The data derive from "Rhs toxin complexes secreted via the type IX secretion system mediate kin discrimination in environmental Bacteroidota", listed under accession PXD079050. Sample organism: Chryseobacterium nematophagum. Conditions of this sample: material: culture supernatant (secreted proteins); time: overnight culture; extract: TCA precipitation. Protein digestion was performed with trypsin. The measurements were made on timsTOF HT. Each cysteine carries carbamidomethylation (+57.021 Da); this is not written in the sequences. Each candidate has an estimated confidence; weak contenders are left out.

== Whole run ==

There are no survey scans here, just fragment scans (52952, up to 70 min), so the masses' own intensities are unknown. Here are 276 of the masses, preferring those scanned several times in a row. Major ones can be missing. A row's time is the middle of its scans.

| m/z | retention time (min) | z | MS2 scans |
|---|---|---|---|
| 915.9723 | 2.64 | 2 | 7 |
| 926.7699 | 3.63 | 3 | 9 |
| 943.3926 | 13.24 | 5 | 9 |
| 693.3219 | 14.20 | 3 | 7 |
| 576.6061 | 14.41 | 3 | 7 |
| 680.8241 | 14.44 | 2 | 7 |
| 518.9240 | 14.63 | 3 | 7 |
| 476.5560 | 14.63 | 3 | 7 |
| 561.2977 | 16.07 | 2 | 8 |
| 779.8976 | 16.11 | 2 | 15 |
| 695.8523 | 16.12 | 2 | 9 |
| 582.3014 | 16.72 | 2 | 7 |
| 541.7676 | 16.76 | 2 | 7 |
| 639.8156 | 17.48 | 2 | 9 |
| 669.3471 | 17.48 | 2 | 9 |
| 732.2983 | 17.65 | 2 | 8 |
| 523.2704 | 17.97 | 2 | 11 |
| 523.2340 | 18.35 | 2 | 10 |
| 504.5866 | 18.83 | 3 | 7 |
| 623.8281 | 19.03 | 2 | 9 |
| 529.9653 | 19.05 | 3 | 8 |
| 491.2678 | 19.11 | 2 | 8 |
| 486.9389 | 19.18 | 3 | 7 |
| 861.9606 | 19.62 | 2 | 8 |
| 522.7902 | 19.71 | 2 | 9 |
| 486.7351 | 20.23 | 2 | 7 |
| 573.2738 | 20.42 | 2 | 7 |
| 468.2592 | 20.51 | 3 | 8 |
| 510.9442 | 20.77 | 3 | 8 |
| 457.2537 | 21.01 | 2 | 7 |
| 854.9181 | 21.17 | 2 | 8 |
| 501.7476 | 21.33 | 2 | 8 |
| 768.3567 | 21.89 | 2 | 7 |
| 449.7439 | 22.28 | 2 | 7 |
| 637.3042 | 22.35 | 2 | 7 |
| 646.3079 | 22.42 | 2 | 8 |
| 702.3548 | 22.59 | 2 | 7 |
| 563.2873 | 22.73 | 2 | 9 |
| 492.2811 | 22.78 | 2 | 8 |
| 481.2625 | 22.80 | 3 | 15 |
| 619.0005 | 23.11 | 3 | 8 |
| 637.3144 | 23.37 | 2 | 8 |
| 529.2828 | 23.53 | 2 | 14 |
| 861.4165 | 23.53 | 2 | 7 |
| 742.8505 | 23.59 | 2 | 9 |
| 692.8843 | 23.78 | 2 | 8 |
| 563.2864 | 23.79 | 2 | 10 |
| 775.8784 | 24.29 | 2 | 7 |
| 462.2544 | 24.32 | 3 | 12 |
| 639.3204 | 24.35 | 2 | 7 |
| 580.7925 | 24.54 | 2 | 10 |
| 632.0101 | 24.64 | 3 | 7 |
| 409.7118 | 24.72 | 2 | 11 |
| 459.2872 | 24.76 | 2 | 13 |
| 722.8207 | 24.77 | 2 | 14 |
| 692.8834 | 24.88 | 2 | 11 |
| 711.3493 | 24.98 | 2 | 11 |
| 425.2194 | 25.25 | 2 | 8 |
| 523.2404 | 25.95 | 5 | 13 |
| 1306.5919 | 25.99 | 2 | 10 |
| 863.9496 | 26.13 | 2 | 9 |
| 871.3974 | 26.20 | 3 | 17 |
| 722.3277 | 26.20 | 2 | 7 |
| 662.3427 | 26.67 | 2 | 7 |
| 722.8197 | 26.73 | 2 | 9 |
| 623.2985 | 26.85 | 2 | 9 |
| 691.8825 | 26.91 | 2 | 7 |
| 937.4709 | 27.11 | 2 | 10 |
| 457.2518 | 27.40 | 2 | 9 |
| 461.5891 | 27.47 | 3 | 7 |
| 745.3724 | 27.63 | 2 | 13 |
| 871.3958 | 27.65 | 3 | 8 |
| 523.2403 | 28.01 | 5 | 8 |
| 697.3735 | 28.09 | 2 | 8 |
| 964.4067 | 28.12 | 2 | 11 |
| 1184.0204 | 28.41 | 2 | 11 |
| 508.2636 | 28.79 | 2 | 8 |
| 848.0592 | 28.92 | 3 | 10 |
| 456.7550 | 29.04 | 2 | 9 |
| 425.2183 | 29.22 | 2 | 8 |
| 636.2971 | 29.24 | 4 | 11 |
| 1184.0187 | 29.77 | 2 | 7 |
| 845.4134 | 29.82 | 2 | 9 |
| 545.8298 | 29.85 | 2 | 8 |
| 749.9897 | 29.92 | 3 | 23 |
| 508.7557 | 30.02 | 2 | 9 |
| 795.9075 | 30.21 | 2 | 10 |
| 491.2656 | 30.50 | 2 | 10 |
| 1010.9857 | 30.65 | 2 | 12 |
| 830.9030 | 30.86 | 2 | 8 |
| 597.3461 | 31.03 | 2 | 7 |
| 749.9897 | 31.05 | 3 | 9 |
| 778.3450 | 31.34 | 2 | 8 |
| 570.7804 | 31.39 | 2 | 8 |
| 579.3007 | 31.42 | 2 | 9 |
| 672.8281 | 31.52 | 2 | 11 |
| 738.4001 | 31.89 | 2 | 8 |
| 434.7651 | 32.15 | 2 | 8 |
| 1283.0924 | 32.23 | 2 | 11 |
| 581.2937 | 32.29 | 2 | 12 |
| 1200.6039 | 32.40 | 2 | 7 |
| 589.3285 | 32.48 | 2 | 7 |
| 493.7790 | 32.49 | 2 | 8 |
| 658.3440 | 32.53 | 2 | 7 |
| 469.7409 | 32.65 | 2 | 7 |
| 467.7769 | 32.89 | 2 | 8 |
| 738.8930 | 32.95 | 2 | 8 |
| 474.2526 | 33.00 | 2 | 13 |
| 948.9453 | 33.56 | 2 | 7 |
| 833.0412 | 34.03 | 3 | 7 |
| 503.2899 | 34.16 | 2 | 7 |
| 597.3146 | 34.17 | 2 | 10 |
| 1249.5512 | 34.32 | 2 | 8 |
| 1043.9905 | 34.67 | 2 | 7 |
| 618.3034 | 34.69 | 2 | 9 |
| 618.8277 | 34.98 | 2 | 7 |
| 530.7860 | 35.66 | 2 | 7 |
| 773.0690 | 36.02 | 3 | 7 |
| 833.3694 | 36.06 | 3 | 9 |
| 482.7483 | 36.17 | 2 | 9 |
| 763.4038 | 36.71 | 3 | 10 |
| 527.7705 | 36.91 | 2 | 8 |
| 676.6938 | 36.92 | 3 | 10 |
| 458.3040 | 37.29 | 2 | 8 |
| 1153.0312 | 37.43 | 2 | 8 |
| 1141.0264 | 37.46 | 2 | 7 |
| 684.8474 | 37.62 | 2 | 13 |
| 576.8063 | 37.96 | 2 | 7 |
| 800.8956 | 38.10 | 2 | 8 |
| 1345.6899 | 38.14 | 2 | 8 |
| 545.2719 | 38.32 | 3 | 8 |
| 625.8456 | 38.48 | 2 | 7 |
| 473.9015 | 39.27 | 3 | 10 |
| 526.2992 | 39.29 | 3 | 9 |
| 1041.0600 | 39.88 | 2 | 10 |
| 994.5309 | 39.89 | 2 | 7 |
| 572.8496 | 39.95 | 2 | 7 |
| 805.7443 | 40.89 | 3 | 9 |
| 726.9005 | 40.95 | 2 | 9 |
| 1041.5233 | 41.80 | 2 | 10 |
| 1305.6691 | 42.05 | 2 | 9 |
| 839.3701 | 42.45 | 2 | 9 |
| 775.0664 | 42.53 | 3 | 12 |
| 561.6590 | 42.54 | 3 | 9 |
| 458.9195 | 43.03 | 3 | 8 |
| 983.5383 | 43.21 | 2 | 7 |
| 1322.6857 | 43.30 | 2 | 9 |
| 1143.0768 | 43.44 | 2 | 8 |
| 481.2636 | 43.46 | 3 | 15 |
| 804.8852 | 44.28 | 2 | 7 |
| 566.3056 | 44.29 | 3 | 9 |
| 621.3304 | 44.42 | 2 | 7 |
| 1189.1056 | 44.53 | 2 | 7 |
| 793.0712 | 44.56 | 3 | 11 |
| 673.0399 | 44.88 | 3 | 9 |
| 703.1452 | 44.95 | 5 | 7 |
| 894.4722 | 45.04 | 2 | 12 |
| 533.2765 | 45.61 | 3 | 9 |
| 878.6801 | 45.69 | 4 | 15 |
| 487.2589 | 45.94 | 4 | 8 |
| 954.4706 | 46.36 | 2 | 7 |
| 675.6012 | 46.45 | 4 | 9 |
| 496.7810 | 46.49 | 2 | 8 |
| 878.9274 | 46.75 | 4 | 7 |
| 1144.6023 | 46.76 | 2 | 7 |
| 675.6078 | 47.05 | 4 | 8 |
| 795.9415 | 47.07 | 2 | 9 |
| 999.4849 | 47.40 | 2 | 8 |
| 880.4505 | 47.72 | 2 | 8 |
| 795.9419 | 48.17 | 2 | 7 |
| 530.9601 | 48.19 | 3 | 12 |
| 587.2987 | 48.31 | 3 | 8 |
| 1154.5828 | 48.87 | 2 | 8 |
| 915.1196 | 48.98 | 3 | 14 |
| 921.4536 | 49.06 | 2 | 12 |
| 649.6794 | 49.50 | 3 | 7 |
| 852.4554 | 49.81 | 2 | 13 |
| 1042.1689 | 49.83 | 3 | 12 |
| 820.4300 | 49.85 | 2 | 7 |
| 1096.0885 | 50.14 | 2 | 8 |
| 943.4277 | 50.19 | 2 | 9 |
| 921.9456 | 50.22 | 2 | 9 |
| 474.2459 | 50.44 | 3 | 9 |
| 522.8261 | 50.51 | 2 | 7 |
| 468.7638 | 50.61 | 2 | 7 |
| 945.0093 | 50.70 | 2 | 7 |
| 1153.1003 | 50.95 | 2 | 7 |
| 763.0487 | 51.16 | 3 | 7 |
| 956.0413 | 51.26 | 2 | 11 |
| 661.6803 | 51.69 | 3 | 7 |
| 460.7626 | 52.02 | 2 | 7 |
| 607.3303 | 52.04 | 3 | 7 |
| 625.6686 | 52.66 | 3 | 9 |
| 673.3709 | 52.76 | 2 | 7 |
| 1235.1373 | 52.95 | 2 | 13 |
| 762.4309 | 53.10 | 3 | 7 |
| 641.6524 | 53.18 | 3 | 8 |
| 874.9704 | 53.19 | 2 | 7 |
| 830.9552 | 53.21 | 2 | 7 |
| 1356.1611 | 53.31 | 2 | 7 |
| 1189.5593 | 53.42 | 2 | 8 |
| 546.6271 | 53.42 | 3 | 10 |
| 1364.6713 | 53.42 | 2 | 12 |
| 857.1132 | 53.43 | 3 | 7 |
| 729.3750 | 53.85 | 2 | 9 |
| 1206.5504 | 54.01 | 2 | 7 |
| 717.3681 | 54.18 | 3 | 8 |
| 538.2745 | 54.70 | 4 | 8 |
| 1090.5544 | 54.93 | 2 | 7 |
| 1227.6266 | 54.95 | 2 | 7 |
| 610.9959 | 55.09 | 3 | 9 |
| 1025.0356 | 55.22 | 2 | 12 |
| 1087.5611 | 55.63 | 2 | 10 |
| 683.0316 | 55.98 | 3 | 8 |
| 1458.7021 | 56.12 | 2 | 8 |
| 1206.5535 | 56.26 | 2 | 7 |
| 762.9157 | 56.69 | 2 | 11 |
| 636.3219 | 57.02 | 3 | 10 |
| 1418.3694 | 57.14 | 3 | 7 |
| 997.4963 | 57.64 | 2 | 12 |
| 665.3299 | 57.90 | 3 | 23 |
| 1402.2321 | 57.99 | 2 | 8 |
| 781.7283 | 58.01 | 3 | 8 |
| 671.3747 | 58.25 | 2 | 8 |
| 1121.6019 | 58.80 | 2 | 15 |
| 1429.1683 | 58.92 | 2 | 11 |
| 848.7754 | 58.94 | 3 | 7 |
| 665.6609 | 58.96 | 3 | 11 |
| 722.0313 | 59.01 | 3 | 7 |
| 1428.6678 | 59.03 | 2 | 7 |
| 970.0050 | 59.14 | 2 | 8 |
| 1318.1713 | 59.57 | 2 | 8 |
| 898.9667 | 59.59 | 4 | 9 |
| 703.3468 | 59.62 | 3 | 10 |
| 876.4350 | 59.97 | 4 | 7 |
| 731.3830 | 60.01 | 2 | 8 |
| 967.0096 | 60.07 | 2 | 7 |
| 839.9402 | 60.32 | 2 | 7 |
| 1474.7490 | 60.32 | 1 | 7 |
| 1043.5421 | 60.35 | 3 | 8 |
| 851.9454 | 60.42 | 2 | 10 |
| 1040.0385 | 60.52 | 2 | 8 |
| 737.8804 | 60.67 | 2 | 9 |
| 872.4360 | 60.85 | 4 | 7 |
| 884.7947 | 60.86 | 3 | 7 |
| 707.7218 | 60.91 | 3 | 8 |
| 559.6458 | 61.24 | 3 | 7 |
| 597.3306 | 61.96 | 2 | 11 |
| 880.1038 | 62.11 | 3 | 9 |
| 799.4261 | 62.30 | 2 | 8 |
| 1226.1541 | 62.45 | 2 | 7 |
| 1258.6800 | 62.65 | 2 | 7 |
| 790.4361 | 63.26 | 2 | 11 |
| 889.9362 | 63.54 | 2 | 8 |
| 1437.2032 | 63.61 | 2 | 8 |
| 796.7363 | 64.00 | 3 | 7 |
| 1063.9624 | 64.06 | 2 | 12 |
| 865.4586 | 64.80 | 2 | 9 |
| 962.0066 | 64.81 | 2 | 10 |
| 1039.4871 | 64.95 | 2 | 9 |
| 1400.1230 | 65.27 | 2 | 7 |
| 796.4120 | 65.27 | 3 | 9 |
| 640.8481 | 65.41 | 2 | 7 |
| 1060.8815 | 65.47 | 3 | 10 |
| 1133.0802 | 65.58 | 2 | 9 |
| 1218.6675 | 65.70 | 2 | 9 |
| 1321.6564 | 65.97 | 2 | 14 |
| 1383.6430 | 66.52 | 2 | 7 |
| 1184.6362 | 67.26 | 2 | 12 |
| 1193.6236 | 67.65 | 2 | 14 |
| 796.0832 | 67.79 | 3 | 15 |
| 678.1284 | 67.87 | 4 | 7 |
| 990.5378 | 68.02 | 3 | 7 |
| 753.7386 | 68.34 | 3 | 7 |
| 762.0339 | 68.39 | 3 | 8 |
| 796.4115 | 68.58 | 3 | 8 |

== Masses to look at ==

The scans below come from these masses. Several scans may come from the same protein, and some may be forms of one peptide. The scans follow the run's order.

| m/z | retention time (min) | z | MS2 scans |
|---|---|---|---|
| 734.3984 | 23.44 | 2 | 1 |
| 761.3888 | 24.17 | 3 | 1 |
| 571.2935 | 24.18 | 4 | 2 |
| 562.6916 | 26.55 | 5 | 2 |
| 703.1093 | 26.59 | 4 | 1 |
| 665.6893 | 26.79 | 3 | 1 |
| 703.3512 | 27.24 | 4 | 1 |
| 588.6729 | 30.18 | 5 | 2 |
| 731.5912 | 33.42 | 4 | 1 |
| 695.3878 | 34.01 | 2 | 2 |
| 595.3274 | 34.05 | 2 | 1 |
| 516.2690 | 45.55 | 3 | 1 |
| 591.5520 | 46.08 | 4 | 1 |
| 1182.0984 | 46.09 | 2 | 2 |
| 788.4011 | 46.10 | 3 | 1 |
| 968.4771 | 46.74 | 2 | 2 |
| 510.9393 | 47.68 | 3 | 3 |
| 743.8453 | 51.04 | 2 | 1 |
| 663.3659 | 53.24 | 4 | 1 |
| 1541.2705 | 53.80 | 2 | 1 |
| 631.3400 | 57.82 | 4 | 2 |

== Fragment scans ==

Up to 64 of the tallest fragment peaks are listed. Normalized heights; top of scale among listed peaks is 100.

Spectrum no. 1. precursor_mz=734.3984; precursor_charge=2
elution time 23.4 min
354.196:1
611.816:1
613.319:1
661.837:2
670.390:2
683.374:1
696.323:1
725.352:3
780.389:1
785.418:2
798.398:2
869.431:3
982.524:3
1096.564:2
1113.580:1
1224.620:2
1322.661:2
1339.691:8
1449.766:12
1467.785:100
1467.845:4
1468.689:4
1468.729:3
Peak labels:
670.390: y6+
785.418: y7+
1339.691: y12+
683.374: b6+
798.398: b7+
869.431: b8+
982.524: b9+
1096.564: b10+
1224.620: b11+
1322.661: y12-NH3+
661.837: y12-NH3++
780.389: b7-H2O+
1467.785: parent+
Peptide: KPQSEIDAINQPK
Estimated confidence: 99%
Source protein: DUF4920 domain-containing protein (D1632_11780, A0A3M7L6D8)

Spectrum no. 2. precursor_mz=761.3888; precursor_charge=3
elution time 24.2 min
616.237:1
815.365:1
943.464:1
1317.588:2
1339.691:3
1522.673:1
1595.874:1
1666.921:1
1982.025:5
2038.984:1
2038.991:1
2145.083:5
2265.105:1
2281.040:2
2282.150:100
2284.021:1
Peak labels:
1339.691: y12+
1595.874: y14+
1666.921: y15+
1982.025: y18+
2145.083: y19+
616.237: b5+
815.365: b7+
943.464: b8+
2038.984: b18+
2282.150: parent+
Peptide: HYAEDAKKPQSEIDAINQPK
Estimated confidence: 90%
Source protein: DUF4920 domain-containing protein (D1632_11780, A0A3M7L6D8)

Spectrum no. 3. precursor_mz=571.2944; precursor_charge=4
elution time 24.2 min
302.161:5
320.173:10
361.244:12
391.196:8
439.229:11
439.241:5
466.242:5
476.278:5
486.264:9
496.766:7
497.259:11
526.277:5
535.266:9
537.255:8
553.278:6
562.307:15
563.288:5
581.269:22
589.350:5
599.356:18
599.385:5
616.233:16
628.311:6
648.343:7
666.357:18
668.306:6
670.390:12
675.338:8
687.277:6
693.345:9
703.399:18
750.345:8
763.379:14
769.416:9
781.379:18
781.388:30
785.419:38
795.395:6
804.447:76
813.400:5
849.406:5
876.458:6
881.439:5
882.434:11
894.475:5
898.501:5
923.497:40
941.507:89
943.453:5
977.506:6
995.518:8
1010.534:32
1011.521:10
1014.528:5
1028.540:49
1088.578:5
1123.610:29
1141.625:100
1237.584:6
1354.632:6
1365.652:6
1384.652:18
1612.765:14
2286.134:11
Relative to scan 1, this peptide measures about 814.37 Da heavier. The peaks in common include that scan's y6+ and y7+. Moved by the same mass: that scan's b7+ to 1612.765 (b14+ here).
Peak labels:
486.264: y4+
599.356: y5+
670.390: y6+
785.419: y7+
898.501: y8+
616.233: b5+
687.277: b6+
943.453: b8+
628.311: b11++
1384.652: b12+
1612.765: b14+
1010.534: y9-NH3+
1237.584: b11-H2O+
Peptide: HYAEDAKKPQSEIDAINQPK
Estimated confidence: 90%
Source protein: DUF4920 domain-containing protein (D1632_11780, A0A3M7L6D8)
Likely also present: ISHTNIDLTK [z=2] - y3+ 361.244, b4+ 439.229, b5+ 553.278, b6+ 666.357, y6+ 703.399, b7+ 781.388, y7+ 804.447, b8+ 894.475, y8+ 941.507, b9+ 995.518, y9+ 1028.540

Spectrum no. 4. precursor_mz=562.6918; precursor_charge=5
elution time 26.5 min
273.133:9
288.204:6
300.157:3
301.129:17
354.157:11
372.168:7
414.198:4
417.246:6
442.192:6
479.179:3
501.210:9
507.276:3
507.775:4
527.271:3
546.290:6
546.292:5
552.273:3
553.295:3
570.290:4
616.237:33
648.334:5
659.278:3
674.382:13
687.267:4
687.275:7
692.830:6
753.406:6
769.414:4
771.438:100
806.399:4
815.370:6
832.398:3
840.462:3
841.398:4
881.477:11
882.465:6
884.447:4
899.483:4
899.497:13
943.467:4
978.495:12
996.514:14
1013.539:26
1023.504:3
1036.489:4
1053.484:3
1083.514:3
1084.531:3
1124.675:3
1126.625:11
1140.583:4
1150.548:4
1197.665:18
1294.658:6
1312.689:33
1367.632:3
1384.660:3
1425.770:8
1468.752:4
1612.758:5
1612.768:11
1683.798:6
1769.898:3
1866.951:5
Relative to scan 3, the neutral mass is about 527.27 Da heavier. The peaks in common include scan 3's b5+, b6+, b8+, b12+ and b14+. Moved by the same mass: that scan's y4+ to 1013.539 (y8+ here), y5+ to 1126.625 (y9+ here), y6+ to 1197.665 (y10+ here), y7+ to 1312.689 (y11+ here), y8+ to 1425.770 (y12+ here).
Peak labels:
288.204: y2+
417.246: y3+
546.290: y4+
674.382: y5+
771.438: y6+
899.497: y7+
1013.539: y8+
507.276: y8++
1126.625: y9+
1197.665: y10+
1312.689: y11+
1425.770: y12+
1769.898: y15+
1866.951: y16+
301.129: b2+
372.168: b3+
501.210: b4+
616.237: b5+
687.275: b6+
815.370: b7+
943.467: b8+
1384.660: b12+
692.830: b12++
1612.758: b14+
1683.798: b15+
881.477: y7-H2O+
882.465: y7-NH3+
996.514: y8-NH3+
648.334: y11-NH3++
354.157: b3-H2O+
1367.632: b12-NH3+
273.133: a2+
659.278: a6+
300.157: internal IDA
414.198: internal DAIN
442.192: internal PQSE
479.179: internal YAED
507.775: y8++ M+1
Peptide: HYAEDAKKPQSEIDAINQPKEEIR
Estimated confidence: 99%
Source protein: DUF4920 domain-containing protein (D1632_11780, A0A3M7L6D8)

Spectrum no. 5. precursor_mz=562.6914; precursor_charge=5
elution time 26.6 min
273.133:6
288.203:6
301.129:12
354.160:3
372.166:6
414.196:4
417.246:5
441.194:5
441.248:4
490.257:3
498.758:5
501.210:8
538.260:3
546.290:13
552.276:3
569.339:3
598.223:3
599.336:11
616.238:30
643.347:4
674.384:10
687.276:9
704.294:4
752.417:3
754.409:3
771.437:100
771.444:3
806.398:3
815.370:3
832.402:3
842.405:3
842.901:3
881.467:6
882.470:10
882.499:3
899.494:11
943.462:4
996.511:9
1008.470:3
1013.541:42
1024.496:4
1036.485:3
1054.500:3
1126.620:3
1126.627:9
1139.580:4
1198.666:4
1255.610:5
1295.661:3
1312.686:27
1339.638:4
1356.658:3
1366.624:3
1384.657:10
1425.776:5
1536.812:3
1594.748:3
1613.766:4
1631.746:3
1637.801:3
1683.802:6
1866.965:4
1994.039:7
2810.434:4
Same precursor as scan 4 and at about the same time. The peaks in common include scan 4's y5+, y6+, y7+, y8+, y9+, y11+, y12+ and y16+.
Peak labels:
288.203: y2+
417.246: y3+
546.290: y4+
674.384: y5+
771.437: y6+
899.494: y7+
1013.541: y8+
1126.620: y9+
599.336: y10++
1312.686: y11+
1425.776: y12+
1866.965: y16+
301.129: b2+
372.166: b3+
501.210: b4+
616.238: b5+
687.276: b6+
815.370: b7+
943.462: b8+
1255.610: b11+
1384.657: b12+
538.260: b14+++
1683.802: b15+
842.405: b15++
754.409: y6-NH3+
882.470: y7-NH3+
441.248: y7-H2O++
996.511: y8-NH3+
498.758: y8-NH3++
1295.661: y11-NH3+
1536.812: y13-H2O+
354.160: b3-H2O+
598.223: b5-H2O+
1594.748: b14-H2O+
273.133: a2+
1356.658: a12+
414.196: internal DAIN
842.901: b15++ M+1
Peptide: HYAEDAKKPQSEIDAINQPKEEIR
Estimated confidence: 99%
Source protein: DUF4920 domain-containing protein (D1632_11780, A0A3M7L6D8)

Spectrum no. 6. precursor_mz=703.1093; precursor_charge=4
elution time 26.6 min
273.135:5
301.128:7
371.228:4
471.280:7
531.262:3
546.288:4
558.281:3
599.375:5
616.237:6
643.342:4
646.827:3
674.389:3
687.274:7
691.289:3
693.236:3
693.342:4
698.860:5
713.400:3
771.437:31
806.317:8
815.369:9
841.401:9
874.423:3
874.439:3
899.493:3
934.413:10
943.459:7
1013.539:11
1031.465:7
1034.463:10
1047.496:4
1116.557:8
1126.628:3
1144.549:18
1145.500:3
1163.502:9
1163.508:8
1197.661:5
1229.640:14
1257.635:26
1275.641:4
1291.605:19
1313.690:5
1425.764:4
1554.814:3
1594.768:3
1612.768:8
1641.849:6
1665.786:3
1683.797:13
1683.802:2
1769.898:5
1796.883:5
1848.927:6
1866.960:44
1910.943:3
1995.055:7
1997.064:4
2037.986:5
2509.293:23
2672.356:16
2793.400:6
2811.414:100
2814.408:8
Same neutral mass as scan 5, in a different charge state and at about the same time. The peaks in common include scan 5's y4+, y5+, y6+, y7+, y8+, y9+, y12+ and y16+.
Peak labels:
546.288: y4+
674.389: y5+
771.437: y6+
899.493: y7+
1013.539: y8+
1126.628: y9+
1197.661: y10+
1425.764: y12+
1554.814: y13+
1641.849: y14+
1769.898: y15+
1866.960: y16+
1995.055: y17+
2509.293: y22+
2672.356: y23+
301.128: b2+
616.237: b5+
687.274: b6+
815.369: b7+
943.459: b8+
1612.768: b14+
1683.797: b15+
1796.883: b16+
1910.943: b17+
1665.786: b15-H2O+
273.135: a2+
698.860: parent-NH3++++
Peptide: HYAEDAKKPQSEIDAINQPKEEIR
Estimated confidence: 99%
Source protein: DUF4920 domain-containing protein (D1632_11780, A0A3M7L6D8)

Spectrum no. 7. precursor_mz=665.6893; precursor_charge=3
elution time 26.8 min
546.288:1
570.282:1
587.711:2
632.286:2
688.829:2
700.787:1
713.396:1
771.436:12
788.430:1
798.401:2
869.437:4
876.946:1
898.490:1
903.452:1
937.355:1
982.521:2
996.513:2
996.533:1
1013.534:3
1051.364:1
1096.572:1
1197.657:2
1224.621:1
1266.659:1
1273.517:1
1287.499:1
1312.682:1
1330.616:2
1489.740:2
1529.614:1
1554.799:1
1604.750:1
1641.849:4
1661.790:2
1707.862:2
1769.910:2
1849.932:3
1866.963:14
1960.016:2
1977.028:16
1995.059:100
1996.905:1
Relative to scan 1, this peptide measures about 527.26 Da heavier. Recurring here: scan 1's b7+, b8+, b9+, b10+ and b11+. Shifted by that mass: that scan's y6+ to 1197.657 (y10+ here), y7+ to 1312.682 (y11+ here), y12+ to 1866.963 (y16+ here).
Peak labels:
546.288: y4+
771.436: y6+
1013.534: y8+
1197.657: y10+
1312.682: y11+
713.396: y12++
1554.799: y13+
1641.849: y14+
1769.910: y15+
1866.963: y16+
570.282: b5+
798.401: b7+
869.437: b8+
982.521: b9+
1096.572: b10+
1224.621: b11+
1707.862: b15+
996.513: y8-NH3+
876.946: y15-NH3++
1849.932: y16-NH3+
1995.059: parent+
Peptide: KPQSEIDAINQPKEEIR
Estimated confidence: 99%
Source protein: DUF4920 domain-containing protein (D1632_11780, A0A3M7L6D8)

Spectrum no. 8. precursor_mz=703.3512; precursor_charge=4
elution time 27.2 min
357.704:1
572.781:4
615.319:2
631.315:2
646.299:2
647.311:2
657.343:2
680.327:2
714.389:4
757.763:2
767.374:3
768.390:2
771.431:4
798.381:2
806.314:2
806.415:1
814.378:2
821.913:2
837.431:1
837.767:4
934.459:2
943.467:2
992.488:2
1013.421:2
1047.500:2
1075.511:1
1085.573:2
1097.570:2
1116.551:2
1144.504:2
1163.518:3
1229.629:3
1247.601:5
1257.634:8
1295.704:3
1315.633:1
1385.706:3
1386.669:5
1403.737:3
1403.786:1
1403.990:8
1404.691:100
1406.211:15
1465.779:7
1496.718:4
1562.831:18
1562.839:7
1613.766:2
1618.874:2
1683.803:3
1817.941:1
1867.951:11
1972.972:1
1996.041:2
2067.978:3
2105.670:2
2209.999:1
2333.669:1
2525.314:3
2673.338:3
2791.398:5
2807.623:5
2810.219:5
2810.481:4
Peak labels:
771.431: y6+
657.343: y11++
821.913: y14++
1867.951: y16+
934.459: y16++
1996.041: y17+
837.431: y22+++
2673.338: y23+
943.467: b8+
1683.803: b15+
798.381: b14-NH3++
837.767: y22+++ M+1
Peptide: HYAEDAKKPQSEIDAINQ[+0.9840]PKEEIR
Estimated confidence: 40%
Competing matches: HYAEDAKKPQSEIDAIN[+0.9840]QPKEEIR, 20%
Source protein: DUF4920 domain-containing protein (D1632_11780, A0A3M7L6D8), if the peptide is right

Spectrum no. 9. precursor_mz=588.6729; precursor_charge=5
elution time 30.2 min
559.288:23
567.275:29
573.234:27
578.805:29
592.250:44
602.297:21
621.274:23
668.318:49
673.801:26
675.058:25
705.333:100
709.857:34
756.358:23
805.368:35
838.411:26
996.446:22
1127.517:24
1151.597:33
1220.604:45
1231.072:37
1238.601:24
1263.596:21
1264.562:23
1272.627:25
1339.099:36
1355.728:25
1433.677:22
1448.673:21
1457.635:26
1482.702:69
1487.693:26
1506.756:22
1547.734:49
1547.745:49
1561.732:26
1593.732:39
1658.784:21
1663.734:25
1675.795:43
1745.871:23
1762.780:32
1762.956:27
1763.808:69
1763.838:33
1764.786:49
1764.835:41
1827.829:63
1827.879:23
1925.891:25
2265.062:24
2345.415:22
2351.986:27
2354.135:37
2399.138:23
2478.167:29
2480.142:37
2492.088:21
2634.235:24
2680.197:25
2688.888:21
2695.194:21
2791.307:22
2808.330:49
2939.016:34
Peak labels:
1220.604: y9+
668.318: y10++
1482.702: y11+
1827.829: y14+
2695.194: y21+
1457.635: b12+
602.297: y9-NH3++
1547.745: y12-CH4SO+
1593.732: y12-H2O+
1763.808: y14-CH4SO+
1231.072: y19-H2O++
1339.099: y21-H2O++
Peptide: MIDTHTHLYSEEFDEDRKEM[+15.9949]IQR
Estimated confidence: 90%
Source protein: TatD family deoxyribonuclease (D1632_14710, A0A3M7L7U0)

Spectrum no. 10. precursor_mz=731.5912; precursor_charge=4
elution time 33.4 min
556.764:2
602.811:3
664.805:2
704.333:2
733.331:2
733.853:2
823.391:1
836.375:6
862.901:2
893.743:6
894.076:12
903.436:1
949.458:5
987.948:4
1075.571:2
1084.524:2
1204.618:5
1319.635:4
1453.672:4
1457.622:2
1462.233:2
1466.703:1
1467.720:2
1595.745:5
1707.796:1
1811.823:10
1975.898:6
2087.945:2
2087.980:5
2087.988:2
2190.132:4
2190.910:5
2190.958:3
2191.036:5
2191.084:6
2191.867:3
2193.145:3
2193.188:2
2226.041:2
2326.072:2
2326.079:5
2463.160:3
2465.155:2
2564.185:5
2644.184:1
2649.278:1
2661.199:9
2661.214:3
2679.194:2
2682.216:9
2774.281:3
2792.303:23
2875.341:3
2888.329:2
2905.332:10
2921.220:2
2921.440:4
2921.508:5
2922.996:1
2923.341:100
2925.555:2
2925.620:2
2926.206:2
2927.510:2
Compared with scan 9, the neutral mass is about 15.99 Da lighter. Recurring here: that scan's b12+. Moved by the same mass: scan 9's y9+ to 1204.618, y11+ to 1466.703, y14+ to 1811.823, y21+ to 2679.194.
Peak labels:
1075.571: y8+
1204.618: y9+
602.811: y9++
1319.635: y10+
1466.703: y11+
733.853: y11++
1595.745: y12+
862.901: y13++
1811.823: y14+
987.948: y15++
2087.980: y16+
2326.079: y18+
2463.160: y19+
2564.185: y20+
2679.194: y21+
893.743: y21+++
2792.303: y22+
836.375: b7+
949.458: b8+
556.764: b9++
664.805: b11++
1457.622: b12+
2661.199: y21-H2O+
2774.281: y22-H2O+
2923.341: parent+
894.076: y21+++ M+1
Peptide: MIDTHTHLYSEEFDEDRKEMIQR
Estimated confidence: 99%
Source protein: TatD family deoxyribonuclease (D1632_14710, A0A3M7L7U0)

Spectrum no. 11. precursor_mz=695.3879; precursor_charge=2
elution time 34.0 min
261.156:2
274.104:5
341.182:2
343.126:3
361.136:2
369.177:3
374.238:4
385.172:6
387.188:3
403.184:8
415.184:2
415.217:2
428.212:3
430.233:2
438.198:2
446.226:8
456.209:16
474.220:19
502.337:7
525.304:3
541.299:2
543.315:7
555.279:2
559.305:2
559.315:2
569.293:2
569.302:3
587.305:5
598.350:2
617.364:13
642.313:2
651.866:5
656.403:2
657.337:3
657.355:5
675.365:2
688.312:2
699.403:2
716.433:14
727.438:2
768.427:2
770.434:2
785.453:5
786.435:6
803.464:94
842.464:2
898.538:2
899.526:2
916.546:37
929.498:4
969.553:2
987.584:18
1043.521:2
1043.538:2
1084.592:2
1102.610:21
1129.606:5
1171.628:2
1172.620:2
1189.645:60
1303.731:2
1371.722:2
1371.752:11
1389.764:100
Peak labels:
261.156: y2+
374.238: y3+
502.337: y4+
617.364: y5+
716.433: y6+
803.464: y7+
916.546: y8+
987.584: y9+
1102.610: y10+
1189.645: y11+
651.866: y12++
403.184: b4+
474.220: b5+
587.305: b6+
1129.606: b11+
699.403: y6-NH3+
785.453: y7-H2O+
786.435: y7-NH3+
898.538: y8-H2O+
899.526: y8-NH3+
1084.592: y10-H2O+
1171.628: y11-H2O+
1172.620: y11-NH3+
385.172: b4-H2O+
456.209: b5-H2O+
569.293: b6-H2O+
446.226: a5+
1389.764: parent+
274.104: internal SDA
387.188: internal LSDA
415.217: internal ISVD
430.233: internal SVDK
Peptide: SLSDAISVDKLNK
Estimated confidence: 99%
Source protein: DUF4920 domain-containing protein (D1632_11780, A0A3M7L6D8)

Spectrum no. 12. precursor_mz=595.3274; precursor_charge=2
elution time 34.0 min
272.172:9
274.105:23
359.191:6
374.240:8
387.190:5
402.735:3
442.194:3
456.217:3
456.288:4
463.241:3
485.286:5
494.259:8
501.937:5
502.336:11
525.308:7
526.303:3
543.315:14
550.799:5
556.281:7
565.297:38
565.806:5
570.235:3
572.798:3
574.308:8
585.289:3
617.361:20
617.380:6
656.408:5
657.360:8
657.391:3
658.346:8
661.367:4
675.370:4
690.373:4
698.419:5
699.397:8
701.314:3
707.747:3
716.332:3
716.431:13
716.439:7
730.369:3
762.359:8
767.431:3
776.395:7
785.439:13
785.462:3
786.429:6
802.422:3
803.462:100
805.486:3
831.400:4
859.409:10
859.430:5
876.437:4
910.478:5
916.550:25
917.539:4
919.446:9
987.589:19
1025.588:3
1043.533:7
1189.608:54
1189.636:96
Compared with scan 11, this peptide measures about 200.12 Da lighter. Shared peaks include that scan's y3+, y4+, y5+, y6+, y7+, y8+ and y9+. Moved by the same mass: scan 11's b5+ to 274.105 (b3+ here), b6+ to 387.190 (b4+ here).
Peak labels:
374.240: y3+
502.336: y4+
617.361: y5+
716.431: y6+
803.462: y7+
916.550: y8+
987.589: y9+
274.105: b3+
387.190: b4+
1043.533: b10+
698.419: y6-H2O+
699.397: y6-NH3+
785.462: y7-H2O+
786.429: y7-NH3+
485.286: y9-H2O++
456.217: b5-H2O+
359.191: a4+
Peptide: SDAISVDKLNK
Estimated confidence: 99%
Source protein: DUF4920 domain-containing protein (D1632_11780, A0A3M7L6D8)

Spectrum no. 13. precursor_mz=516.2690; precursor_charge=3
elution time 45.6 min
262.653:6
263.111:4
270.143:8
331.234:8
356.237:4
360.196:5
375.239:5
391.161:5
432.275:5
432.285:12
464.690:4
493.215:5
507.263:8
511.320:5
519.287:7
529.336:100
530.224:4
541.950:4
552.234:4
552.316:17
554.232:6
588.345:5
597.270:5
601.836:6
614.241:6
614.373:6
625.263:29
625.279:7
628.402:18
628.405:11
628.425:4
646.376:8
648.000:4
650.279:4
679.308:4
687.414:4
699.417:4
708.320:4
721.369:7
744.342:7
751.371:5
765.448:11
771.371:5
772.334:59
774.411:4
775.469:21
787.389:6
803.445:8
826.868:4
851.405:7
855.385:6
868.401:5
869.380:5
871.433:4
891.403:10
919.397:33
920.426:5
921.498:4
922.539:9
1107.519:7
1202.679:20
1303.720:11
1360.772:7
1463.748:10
Peak labels:
331.234: y3+
432.285: y4+
529.336: y5+
628.402: y6+
775.469: y7+
922.539: y8+
391.161: b3+
554.232: b4+
625.263: b5+
772.334: b6+
919.397: b7+
511.320: y5-H2O+
597.270: a5+
744.342: a6+
891.403: a7+
270.143: internal PTA
Peptide: M[+15.9949]KDYAFFVPTALK
Estimated confidence: 99%
Source protein: DUF4920 domain-containing protein (D1632_11780, A0A3M7L6D8)

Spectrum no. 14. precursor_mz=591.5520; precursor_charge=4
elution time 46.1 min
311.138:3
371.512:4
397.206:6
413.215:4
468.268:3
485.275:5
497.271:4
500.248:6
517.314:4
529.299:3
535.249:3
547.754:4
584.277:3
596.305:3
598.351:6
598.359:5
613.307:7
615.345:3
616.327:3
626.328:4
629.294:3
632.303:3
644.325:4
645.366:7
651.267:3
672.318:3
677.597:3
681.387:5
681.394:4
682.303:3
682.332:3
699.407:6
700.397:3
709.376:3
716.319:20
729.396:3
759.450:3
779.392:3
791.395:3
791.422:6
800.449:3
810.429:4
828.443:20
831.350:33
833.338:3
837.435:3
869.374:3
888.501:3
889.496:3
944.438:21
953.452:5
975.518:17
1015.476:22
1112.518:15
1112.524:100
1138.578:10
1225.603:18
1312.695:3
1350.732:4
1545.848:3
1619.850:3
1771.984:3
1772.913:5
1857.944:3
Peak labels:
413.215: y3+
500.248: y4+
629.294: y5+
716.319: y6+
831.350: y7+
944.438: y8+
1015.476: y9+
1112.524: y10+
371.512: y10+++
1225.603: y11+
613.307: y11++
485.275: b5+
598.359: b6+
699.407: b7+
828.443: b8+
975.518: b9+
1138.578: b10+
626.328: b11++
547.754: y10-H2O++
681.394: b7-H2O+
810.429: b8-H2O+
800.449: a8+
311.138: internal FY
397.206: internal PAID
Peptide: ALDKGITEFYLPAIDSESHEK
Estimated confidence: 99%
Source protein: TatD family deoxyribonuclease (D1632_14710, A0A3M7L7U0)

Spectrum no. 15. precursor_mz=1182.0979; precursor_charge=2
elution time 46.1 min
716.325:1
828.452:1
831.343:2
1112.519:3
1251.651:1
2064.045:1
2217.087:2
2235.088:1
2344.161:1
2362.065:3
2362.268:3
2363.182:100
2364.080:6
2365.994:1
Same neutral mass as scan 14, in a different charge state and at about the same time. The peaks in common include scan 14's b8+, y6+, y7+ and y10+.
Peak labels:
716.325: y6+
831.343: y7+
1112.519: y10+
2064.045: y18+
828.452: b8+
1251.651: b11+
2217.087: b20+
2363.182: parent+
Peptide: ALDKGITEFYLPAIDSESHEK
Estimated confidence: 90%
Source protein: TatD family deoxyribonuclease (D1632_14710, A0A3M7L7U0)

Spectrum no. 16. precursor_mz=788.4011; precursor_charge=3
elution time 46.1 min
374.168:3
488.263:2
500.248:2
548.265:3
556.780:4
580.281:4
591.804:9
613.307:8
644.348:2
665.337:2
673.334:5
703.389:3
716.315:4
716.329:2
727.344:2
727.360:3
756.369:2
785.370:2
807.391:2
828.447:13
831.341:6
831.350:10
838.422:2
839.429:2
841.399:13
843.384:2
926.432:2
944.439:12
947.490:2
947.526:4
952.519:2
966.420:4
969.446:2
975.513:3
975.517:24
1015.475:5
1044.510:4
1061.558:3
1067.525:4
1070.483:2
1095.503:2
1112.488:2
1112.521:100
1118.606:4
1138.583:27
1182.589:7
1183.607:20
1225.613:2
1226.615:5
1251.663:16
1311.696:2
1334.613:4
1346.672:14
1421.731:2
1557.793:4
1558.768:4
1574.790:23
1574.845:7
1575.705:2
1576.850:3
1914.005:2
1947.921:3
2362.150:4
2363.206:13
The same neutral mass as scan 15, at another charge and at about the same time. Recurring here: that scan's b8+, b11+, y6+, y7+ and y10+.
Peak labels:
500.248: y4+
716.315: y6+
831.350: y7+
944.439: y8+
1015.475: y9+
1112.521: y10+
1225.613: y11+
613.307: y11++
828.447: b8+
975.513: b9+
488.263: b9++
1138.583: b10+
1251.663: b11+
1044.510: b19++
926.432: y8-H2O+
1095.503: y10-NH3+
947.526: a9+
Peptide: ALDKGITEFYLPAIDSESHEK
Estimated confidence: 99%
Source protein: TatD family deoxyribonuclease (D1632_14710, A0A3M7L7U0)

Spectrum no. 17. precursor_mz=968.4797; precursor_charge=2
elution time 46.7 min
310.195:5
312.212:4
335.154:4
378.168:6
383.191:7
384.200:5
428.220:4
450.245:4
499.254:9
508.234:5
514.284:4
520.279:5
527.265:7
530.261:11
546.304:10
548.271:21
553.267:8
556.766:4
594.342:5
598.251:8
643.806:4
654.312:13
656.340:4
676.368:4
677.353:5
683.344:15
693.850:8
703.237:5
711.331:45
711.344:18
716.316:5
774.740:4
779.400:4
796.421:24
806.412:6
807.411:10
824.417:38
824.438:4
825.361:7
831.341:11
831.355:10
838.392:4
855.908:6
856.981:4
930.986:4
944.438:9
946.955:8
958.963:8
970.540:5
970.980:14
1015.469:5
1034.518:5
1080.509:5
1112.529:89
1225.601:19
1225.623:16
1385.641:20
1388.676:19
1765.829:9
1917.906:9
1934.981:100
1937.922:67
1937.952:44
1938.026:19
Compared with scan 14, the neutral mass is about 427.23 Da lighter. The peaks in common include scan 14's y6+, y7+, y8+, y9+, y10+ and y11+. Shifted by that mass: scan 14's b9+ to 548.271 (b5+ here), b10+ to 711.331 (b6+ here).
Peak labels:
716.316: y6+
831.355: y7+
944.438: y8+
1015.469: y9+
508.234: y9++
1112.529: y10+
556.766: y10++
1225.601: y11+
1388.676: y12+
1765.829: y15+
548.271: b5+
711.331: b6+
824.417: b7+
383.191: b4-H2O+
530.261: b5-H2O+
806.412: b7-H2O+
520.279: a5+
683.344: a6+
796.421: a7+
378.168: internal TEF
553.267: internal EFYL
Peptide: GITEFYLPAIDSESHEK
Estimated confidence: 99%
Source protein: TatD family deoxyribonuclease (D1632_14710, A0A3M7L7U0)

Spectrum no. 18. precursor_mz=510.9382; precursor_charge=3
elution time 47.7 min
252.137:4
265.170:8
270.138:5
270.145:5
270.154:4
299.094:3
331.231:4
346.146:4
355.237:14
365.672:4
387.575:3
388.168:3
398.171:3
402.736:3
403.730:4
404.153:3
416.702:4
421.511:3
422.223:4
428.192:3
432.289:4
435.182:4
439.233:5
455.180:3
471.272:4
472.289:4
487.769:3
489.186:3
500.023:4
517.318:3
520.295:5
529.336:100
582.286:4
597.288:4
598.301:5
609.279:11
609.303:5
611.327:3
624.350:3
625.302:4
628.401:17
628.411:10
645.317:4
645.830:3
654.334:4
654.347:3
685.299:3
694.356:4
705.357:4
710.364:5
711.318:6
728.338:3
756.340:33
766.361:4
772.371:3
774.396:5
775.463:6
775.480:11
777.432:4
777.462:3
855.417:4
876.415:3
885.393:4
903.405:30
Against scan 13, this peptide measures about 15.99 Da lighter. The peaks in common include scan 13's y3+, y4+, y5+, y6+ and y7+. Moved by the same mass: scan 13's b5+ to 609.279, b6+ to 756.340, b7+ to 903.405.
Peak labels:
331.231: y3+
432.289: y4+
529.336: y5+
265.170: y5++
628.401: y6+
775.463: y7+
609.279: b5+
756.340: b6+
903.405: b7+
885.393: b7-H2O+
728.338: a6+
270.145: internal PTA
Peptide: MKDYAFFVPTALK
Estimated confidence: 99%
Source protein: DUF4920 domain-containing protein (D1632_11780, A0A3M7L6D8)

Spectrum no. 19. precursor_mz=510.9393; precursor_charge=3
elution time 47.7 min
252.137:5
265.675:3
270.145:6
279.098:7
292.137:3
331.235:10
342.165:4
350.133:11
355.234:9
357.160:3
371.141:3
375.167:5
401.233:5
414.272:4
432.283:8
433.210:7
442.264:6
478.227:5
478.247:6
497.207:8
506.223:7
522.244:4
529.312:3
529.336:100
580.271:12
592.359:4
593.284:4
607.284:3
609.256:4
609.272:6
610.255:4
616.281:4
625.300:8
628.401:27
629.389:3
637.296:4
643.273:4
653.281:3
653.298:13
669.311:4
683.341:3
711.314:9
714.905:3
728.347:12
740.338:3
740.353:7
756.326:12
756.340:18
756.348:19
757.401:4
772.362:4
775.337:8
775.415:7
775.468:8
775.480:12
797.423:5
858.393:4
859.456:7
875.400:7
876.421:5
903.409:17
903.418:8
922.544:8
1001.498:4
The same precursor as scan 18 and at about the same time. Recurring here: scan 18's b5+, b6+, b7+, y3+, y4+, y5+, y6+ and y7+.
Peak labels:
331.235: y3+
432.283: y4+
529.336: y5+
628.401: y6+
775.468: y7+
922.544: y8+
375.167: b3+
609.272: b5+
756.340: b6+
903.409: b7+
414.272: y4-H2O+
357.160: b3-H2O+
728.347: a6+
252.137: internal PTA-H2O
270.145: internal PTA
279.098: internal DY
350.133: internal DYA
478.227: internal KDYA
497.207: internal DYAF
Peptide: MKDYAFFVPTALK
Estimated confidence: 99%
Source protein: DUF4920 domain-containing protein (D1632_11780, A0A3M7L6D8)

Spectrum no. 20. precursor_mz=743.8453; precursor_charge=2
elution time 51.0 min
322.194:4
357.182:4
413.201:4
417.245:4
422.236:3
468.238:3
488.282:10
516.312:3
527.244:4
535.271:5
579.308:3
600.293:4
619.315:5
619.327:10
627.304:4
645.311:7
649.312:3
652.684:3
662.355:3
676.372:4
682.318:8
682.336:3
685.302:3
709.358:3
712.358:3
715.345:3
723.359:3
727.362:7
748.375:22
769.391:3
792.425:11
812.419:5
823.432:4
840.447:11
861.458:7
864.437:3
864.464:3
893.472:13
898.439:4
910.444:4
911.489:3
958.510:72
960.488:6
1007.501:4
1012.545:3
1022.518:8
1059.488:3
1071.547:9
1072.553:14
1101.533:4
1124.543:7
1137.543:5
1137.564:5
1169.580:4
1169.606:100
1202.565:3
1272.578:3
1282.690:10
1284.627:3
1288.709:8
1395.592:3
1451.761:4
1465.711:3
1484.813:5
Peak labels:
417.245: y3+
516.312: y4+
792.425: y6+
893.472: y7+
1022.518: y8+
1137.543: y9+
Peptide: DSFDETFEVLER
Estimated confidence: 90%
Source protein: TatD family deoxyribonuclease (D1632_14710, A0A3M7L7U0)

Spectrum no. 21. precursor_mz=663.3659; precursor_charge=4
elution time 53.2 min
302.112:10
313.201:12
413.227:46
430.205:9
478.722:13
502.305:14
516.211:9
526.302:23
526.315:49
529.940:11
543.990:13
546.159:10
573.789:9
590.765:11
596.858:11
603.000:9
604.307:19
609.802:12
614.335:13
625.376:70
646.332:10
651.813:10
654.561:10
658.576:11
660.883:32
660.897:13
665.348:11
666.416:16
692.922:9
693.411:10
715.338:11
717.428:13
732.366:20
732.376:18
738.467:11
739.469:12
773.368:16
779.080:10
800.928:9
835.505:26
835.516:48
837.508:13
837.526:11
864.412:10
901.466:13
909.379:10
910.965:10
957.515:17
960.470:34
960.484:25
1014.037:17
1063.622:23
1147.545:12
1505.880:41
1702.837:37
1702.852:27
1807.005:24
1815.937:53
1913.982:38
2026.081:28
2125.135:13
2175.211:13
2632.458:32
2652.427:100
Peak labels:
413.227: y3+
526.315: y4+
625.376: y5+
738.467: y6+
835.516: y7+
1063.622: y9+
660.883: y11++
717.428: y12++
502.305: y13+++
2175.211: y18+
604.307: b5+
732.366: b6+
960.484: b8+
573.789: b9++
529.940: b13+++
1702.837: b14+
1815.937: b15+
2026.081: b17+
2125.135: b18+
715.338: b6-NH3+
302.112: internal DW
Peptide: KAFEQQIDWAIEKDLPIVIHTR
Estimated confidence: 99%
Source protein: TatD family deoxyribonuclease (D1632_14710, A0A3M7L7U0)

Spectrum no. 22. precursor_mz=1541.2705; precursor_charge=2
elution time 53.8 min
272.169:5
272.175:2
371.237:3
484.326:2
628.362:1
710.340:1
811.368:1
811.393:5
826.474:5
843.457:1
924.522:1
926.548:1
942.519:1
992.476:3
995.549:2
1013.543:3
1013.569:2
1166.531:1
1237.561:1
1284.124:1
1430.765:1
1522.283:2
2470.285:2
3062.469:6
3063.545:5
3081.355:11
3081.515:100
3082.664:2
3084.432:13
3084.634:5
Peak labels:
992.476: y8+
1166.531: y10+
1237.561: y11+
1284.124: y24++
628.362: b6+
843.457: b8+
942.519: b9+
1013.569: b10+
924.522: b9-H2O+
995.549: b10-H2O+
3081.515: parent+
Peptide: ISNSILNTVAPNSSAFIDASSNPEYNLSR
Estimated confidence: 90%
Source protein: Fibrobacter succinogenes major paralogous domain-containing protein (D1632_15985, A0A3M7L8I5)

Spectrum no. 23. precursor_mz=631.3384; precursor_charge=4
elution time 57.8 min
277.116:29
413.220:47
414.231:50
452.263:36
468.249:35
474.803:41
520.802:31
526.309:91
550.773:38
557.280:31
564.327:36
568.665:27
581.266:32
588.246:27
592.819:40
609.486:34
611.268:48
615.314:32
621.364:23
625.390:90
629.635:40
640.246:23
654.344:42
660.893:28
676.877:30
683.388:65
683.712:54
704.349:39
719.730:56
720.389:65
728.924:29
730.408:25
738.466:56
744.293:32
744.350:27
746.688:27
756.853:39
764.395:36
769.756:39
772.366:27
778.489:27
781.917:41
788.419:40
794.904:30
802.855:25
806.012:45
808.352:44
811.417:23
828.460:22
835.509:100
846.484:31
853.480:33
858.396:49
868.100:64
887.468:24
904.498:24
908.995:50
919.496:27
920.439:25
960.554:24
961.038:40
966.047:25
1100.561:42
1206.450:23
Compared with scan 21, the neutral mass is about 128.11 Da lighter. The peaks in common include scan 21's y3+, y4+, y5+, y6+, y7+ and y11++.
Peak labels:
413.220: y3+
526.309: y4+
625.390: y5+
738.466: y6+
835.509: y7+
474.803: y8++
660.893: y11++
564.327: y14+++
Peptide: AFEQQIDWAIEKDLPIVIHTR
Estimated confidence: 90%
Source protein: TatD family deoxyribonuclease (D1632_14710, A0A3M7L7U0)

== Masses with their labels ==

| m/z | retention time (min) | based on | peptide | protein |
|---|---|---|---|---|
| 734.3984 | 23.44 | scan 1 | KPQSEIDAINQPK | DUF4920 domain-containing protein (A0A3M7L6D8) |
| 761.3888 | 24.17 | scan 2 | HYAEDAKKPQSEIDAINQPK | DUF4920 domain-containing protein (A0A3M7L6D8) |
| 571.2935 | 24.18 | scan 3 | HYAEDAKKPQSEIDAINQPK | DUF4920 domain-containing protein (A0A3M7L6D8) |
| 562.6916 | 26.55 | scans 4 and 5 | HYAEDAKKPQSEIDAINQPKEEIR | DUF4920 domain-containing protein (A0A3M7L6D8) |
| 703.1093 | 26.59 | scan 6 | HYAEDAKKPQSEIDAINQPKEEIR | DUF4920 domain-containing protein (A0A3M7L6D8) |
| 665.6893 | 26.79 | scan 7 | KPQSEIDAINQPKEEIR | DUF4920 domain-containing protein (A0A3M7L6D8) |
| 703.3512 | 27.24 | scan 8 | HYAEDAKKPQSEIDAINQ[+0.9840]PKEEIR (only a guess) | DUF4920 domain-containing protein (A0A3M7L6D8), if the peptide is right |
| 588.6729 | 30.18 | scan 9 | MIDTHTHLYSEEFDEDRKEM[+15.9949]IQR | TatD family deoxyribonuclease (A0A3M7L7U0) |
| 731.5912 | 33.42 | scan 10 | MIDTHTHLYSEEFDEDRKEMIQR | TatD family deoxyribonuclease (A0A3M7L7U0) |
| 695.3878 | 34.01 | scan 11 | SLSDAISVDKLNK | DUF4920 domain-containing protein (A0A3M7L6D8) |
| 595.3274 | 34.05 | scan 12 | SDAISVDKLNK | DUF4920 domain-containing protein (A0A3M7L6D8) |
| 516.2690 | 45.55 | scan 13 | M[+15.9949]KDYAFFVPTALK | DUF4920 domain-containing protein (A0A3M7L6D8) |
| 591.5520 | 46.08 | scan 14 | ALDKGITEFYLPAIDSESHEK | TatD family deoxyribonuclease (A0A3M7L7U0) |
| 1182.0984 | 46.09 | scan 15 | ALDKGITEFYLPAIDSESHEK | TatD family deoxyribonuclease (A0A3M7L7U0) |
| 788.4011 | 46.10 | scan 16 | ALDKGITEFYLPAIDSESHEK | TatD family deoxyribonuclease (A0A3M7L7U0) |
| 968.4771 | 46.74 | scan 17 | GITEFYLPAIDSESHEK | TatD family deoxyribonuclease (A0A3M7L7U0) |
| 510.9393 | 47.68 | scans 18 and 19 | MKDYAFFVPTALK | DUF4920 domain-containing protein (A0A3M7L6D8) |
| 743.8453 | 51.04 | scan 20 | DSFDETFEVLER | TatD family deoxyribonuclease (A0A3M7L7U0) |
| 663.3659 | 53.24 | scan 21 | KAFEQQIDWAIEKDLPIVIHTR | TatD family deoxyribonuclease (A0A3M7L7U0) |
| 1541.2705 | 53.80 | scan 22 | ISNSILNTVAPNSSAFIDASSNPEYNLSR | Fibrobacter succinogenes major paralogous domain-containing protein (A0A3M7L8I5) |
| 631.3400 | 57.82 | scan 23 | AFEQQIDWAIEKDLPIVIHTR | TatD family deoxyribonuclease (A0A3M7L7U0) |

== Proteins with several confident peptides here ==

- Scans 1, 2, 3, 4, 5, 6, 7, 11, 12, 13, 18 and 19: 7 peptides of DUF4920 domain-containing protein (D1632_11780, A0A3M7L6D8). These scans cover residues 49-61, 104-116 and 138-161 of its 171 residues. Scan 8 may belong here too.
- Scans 9, 10, 14, 15, 16, 17, 20, 21 and 23: 6 peptides of TatD family deoxyribonuclease (D1632_14710, A0A3M7L7U0). These scans cover residues 1-44 and 110-143 of its 257 residues.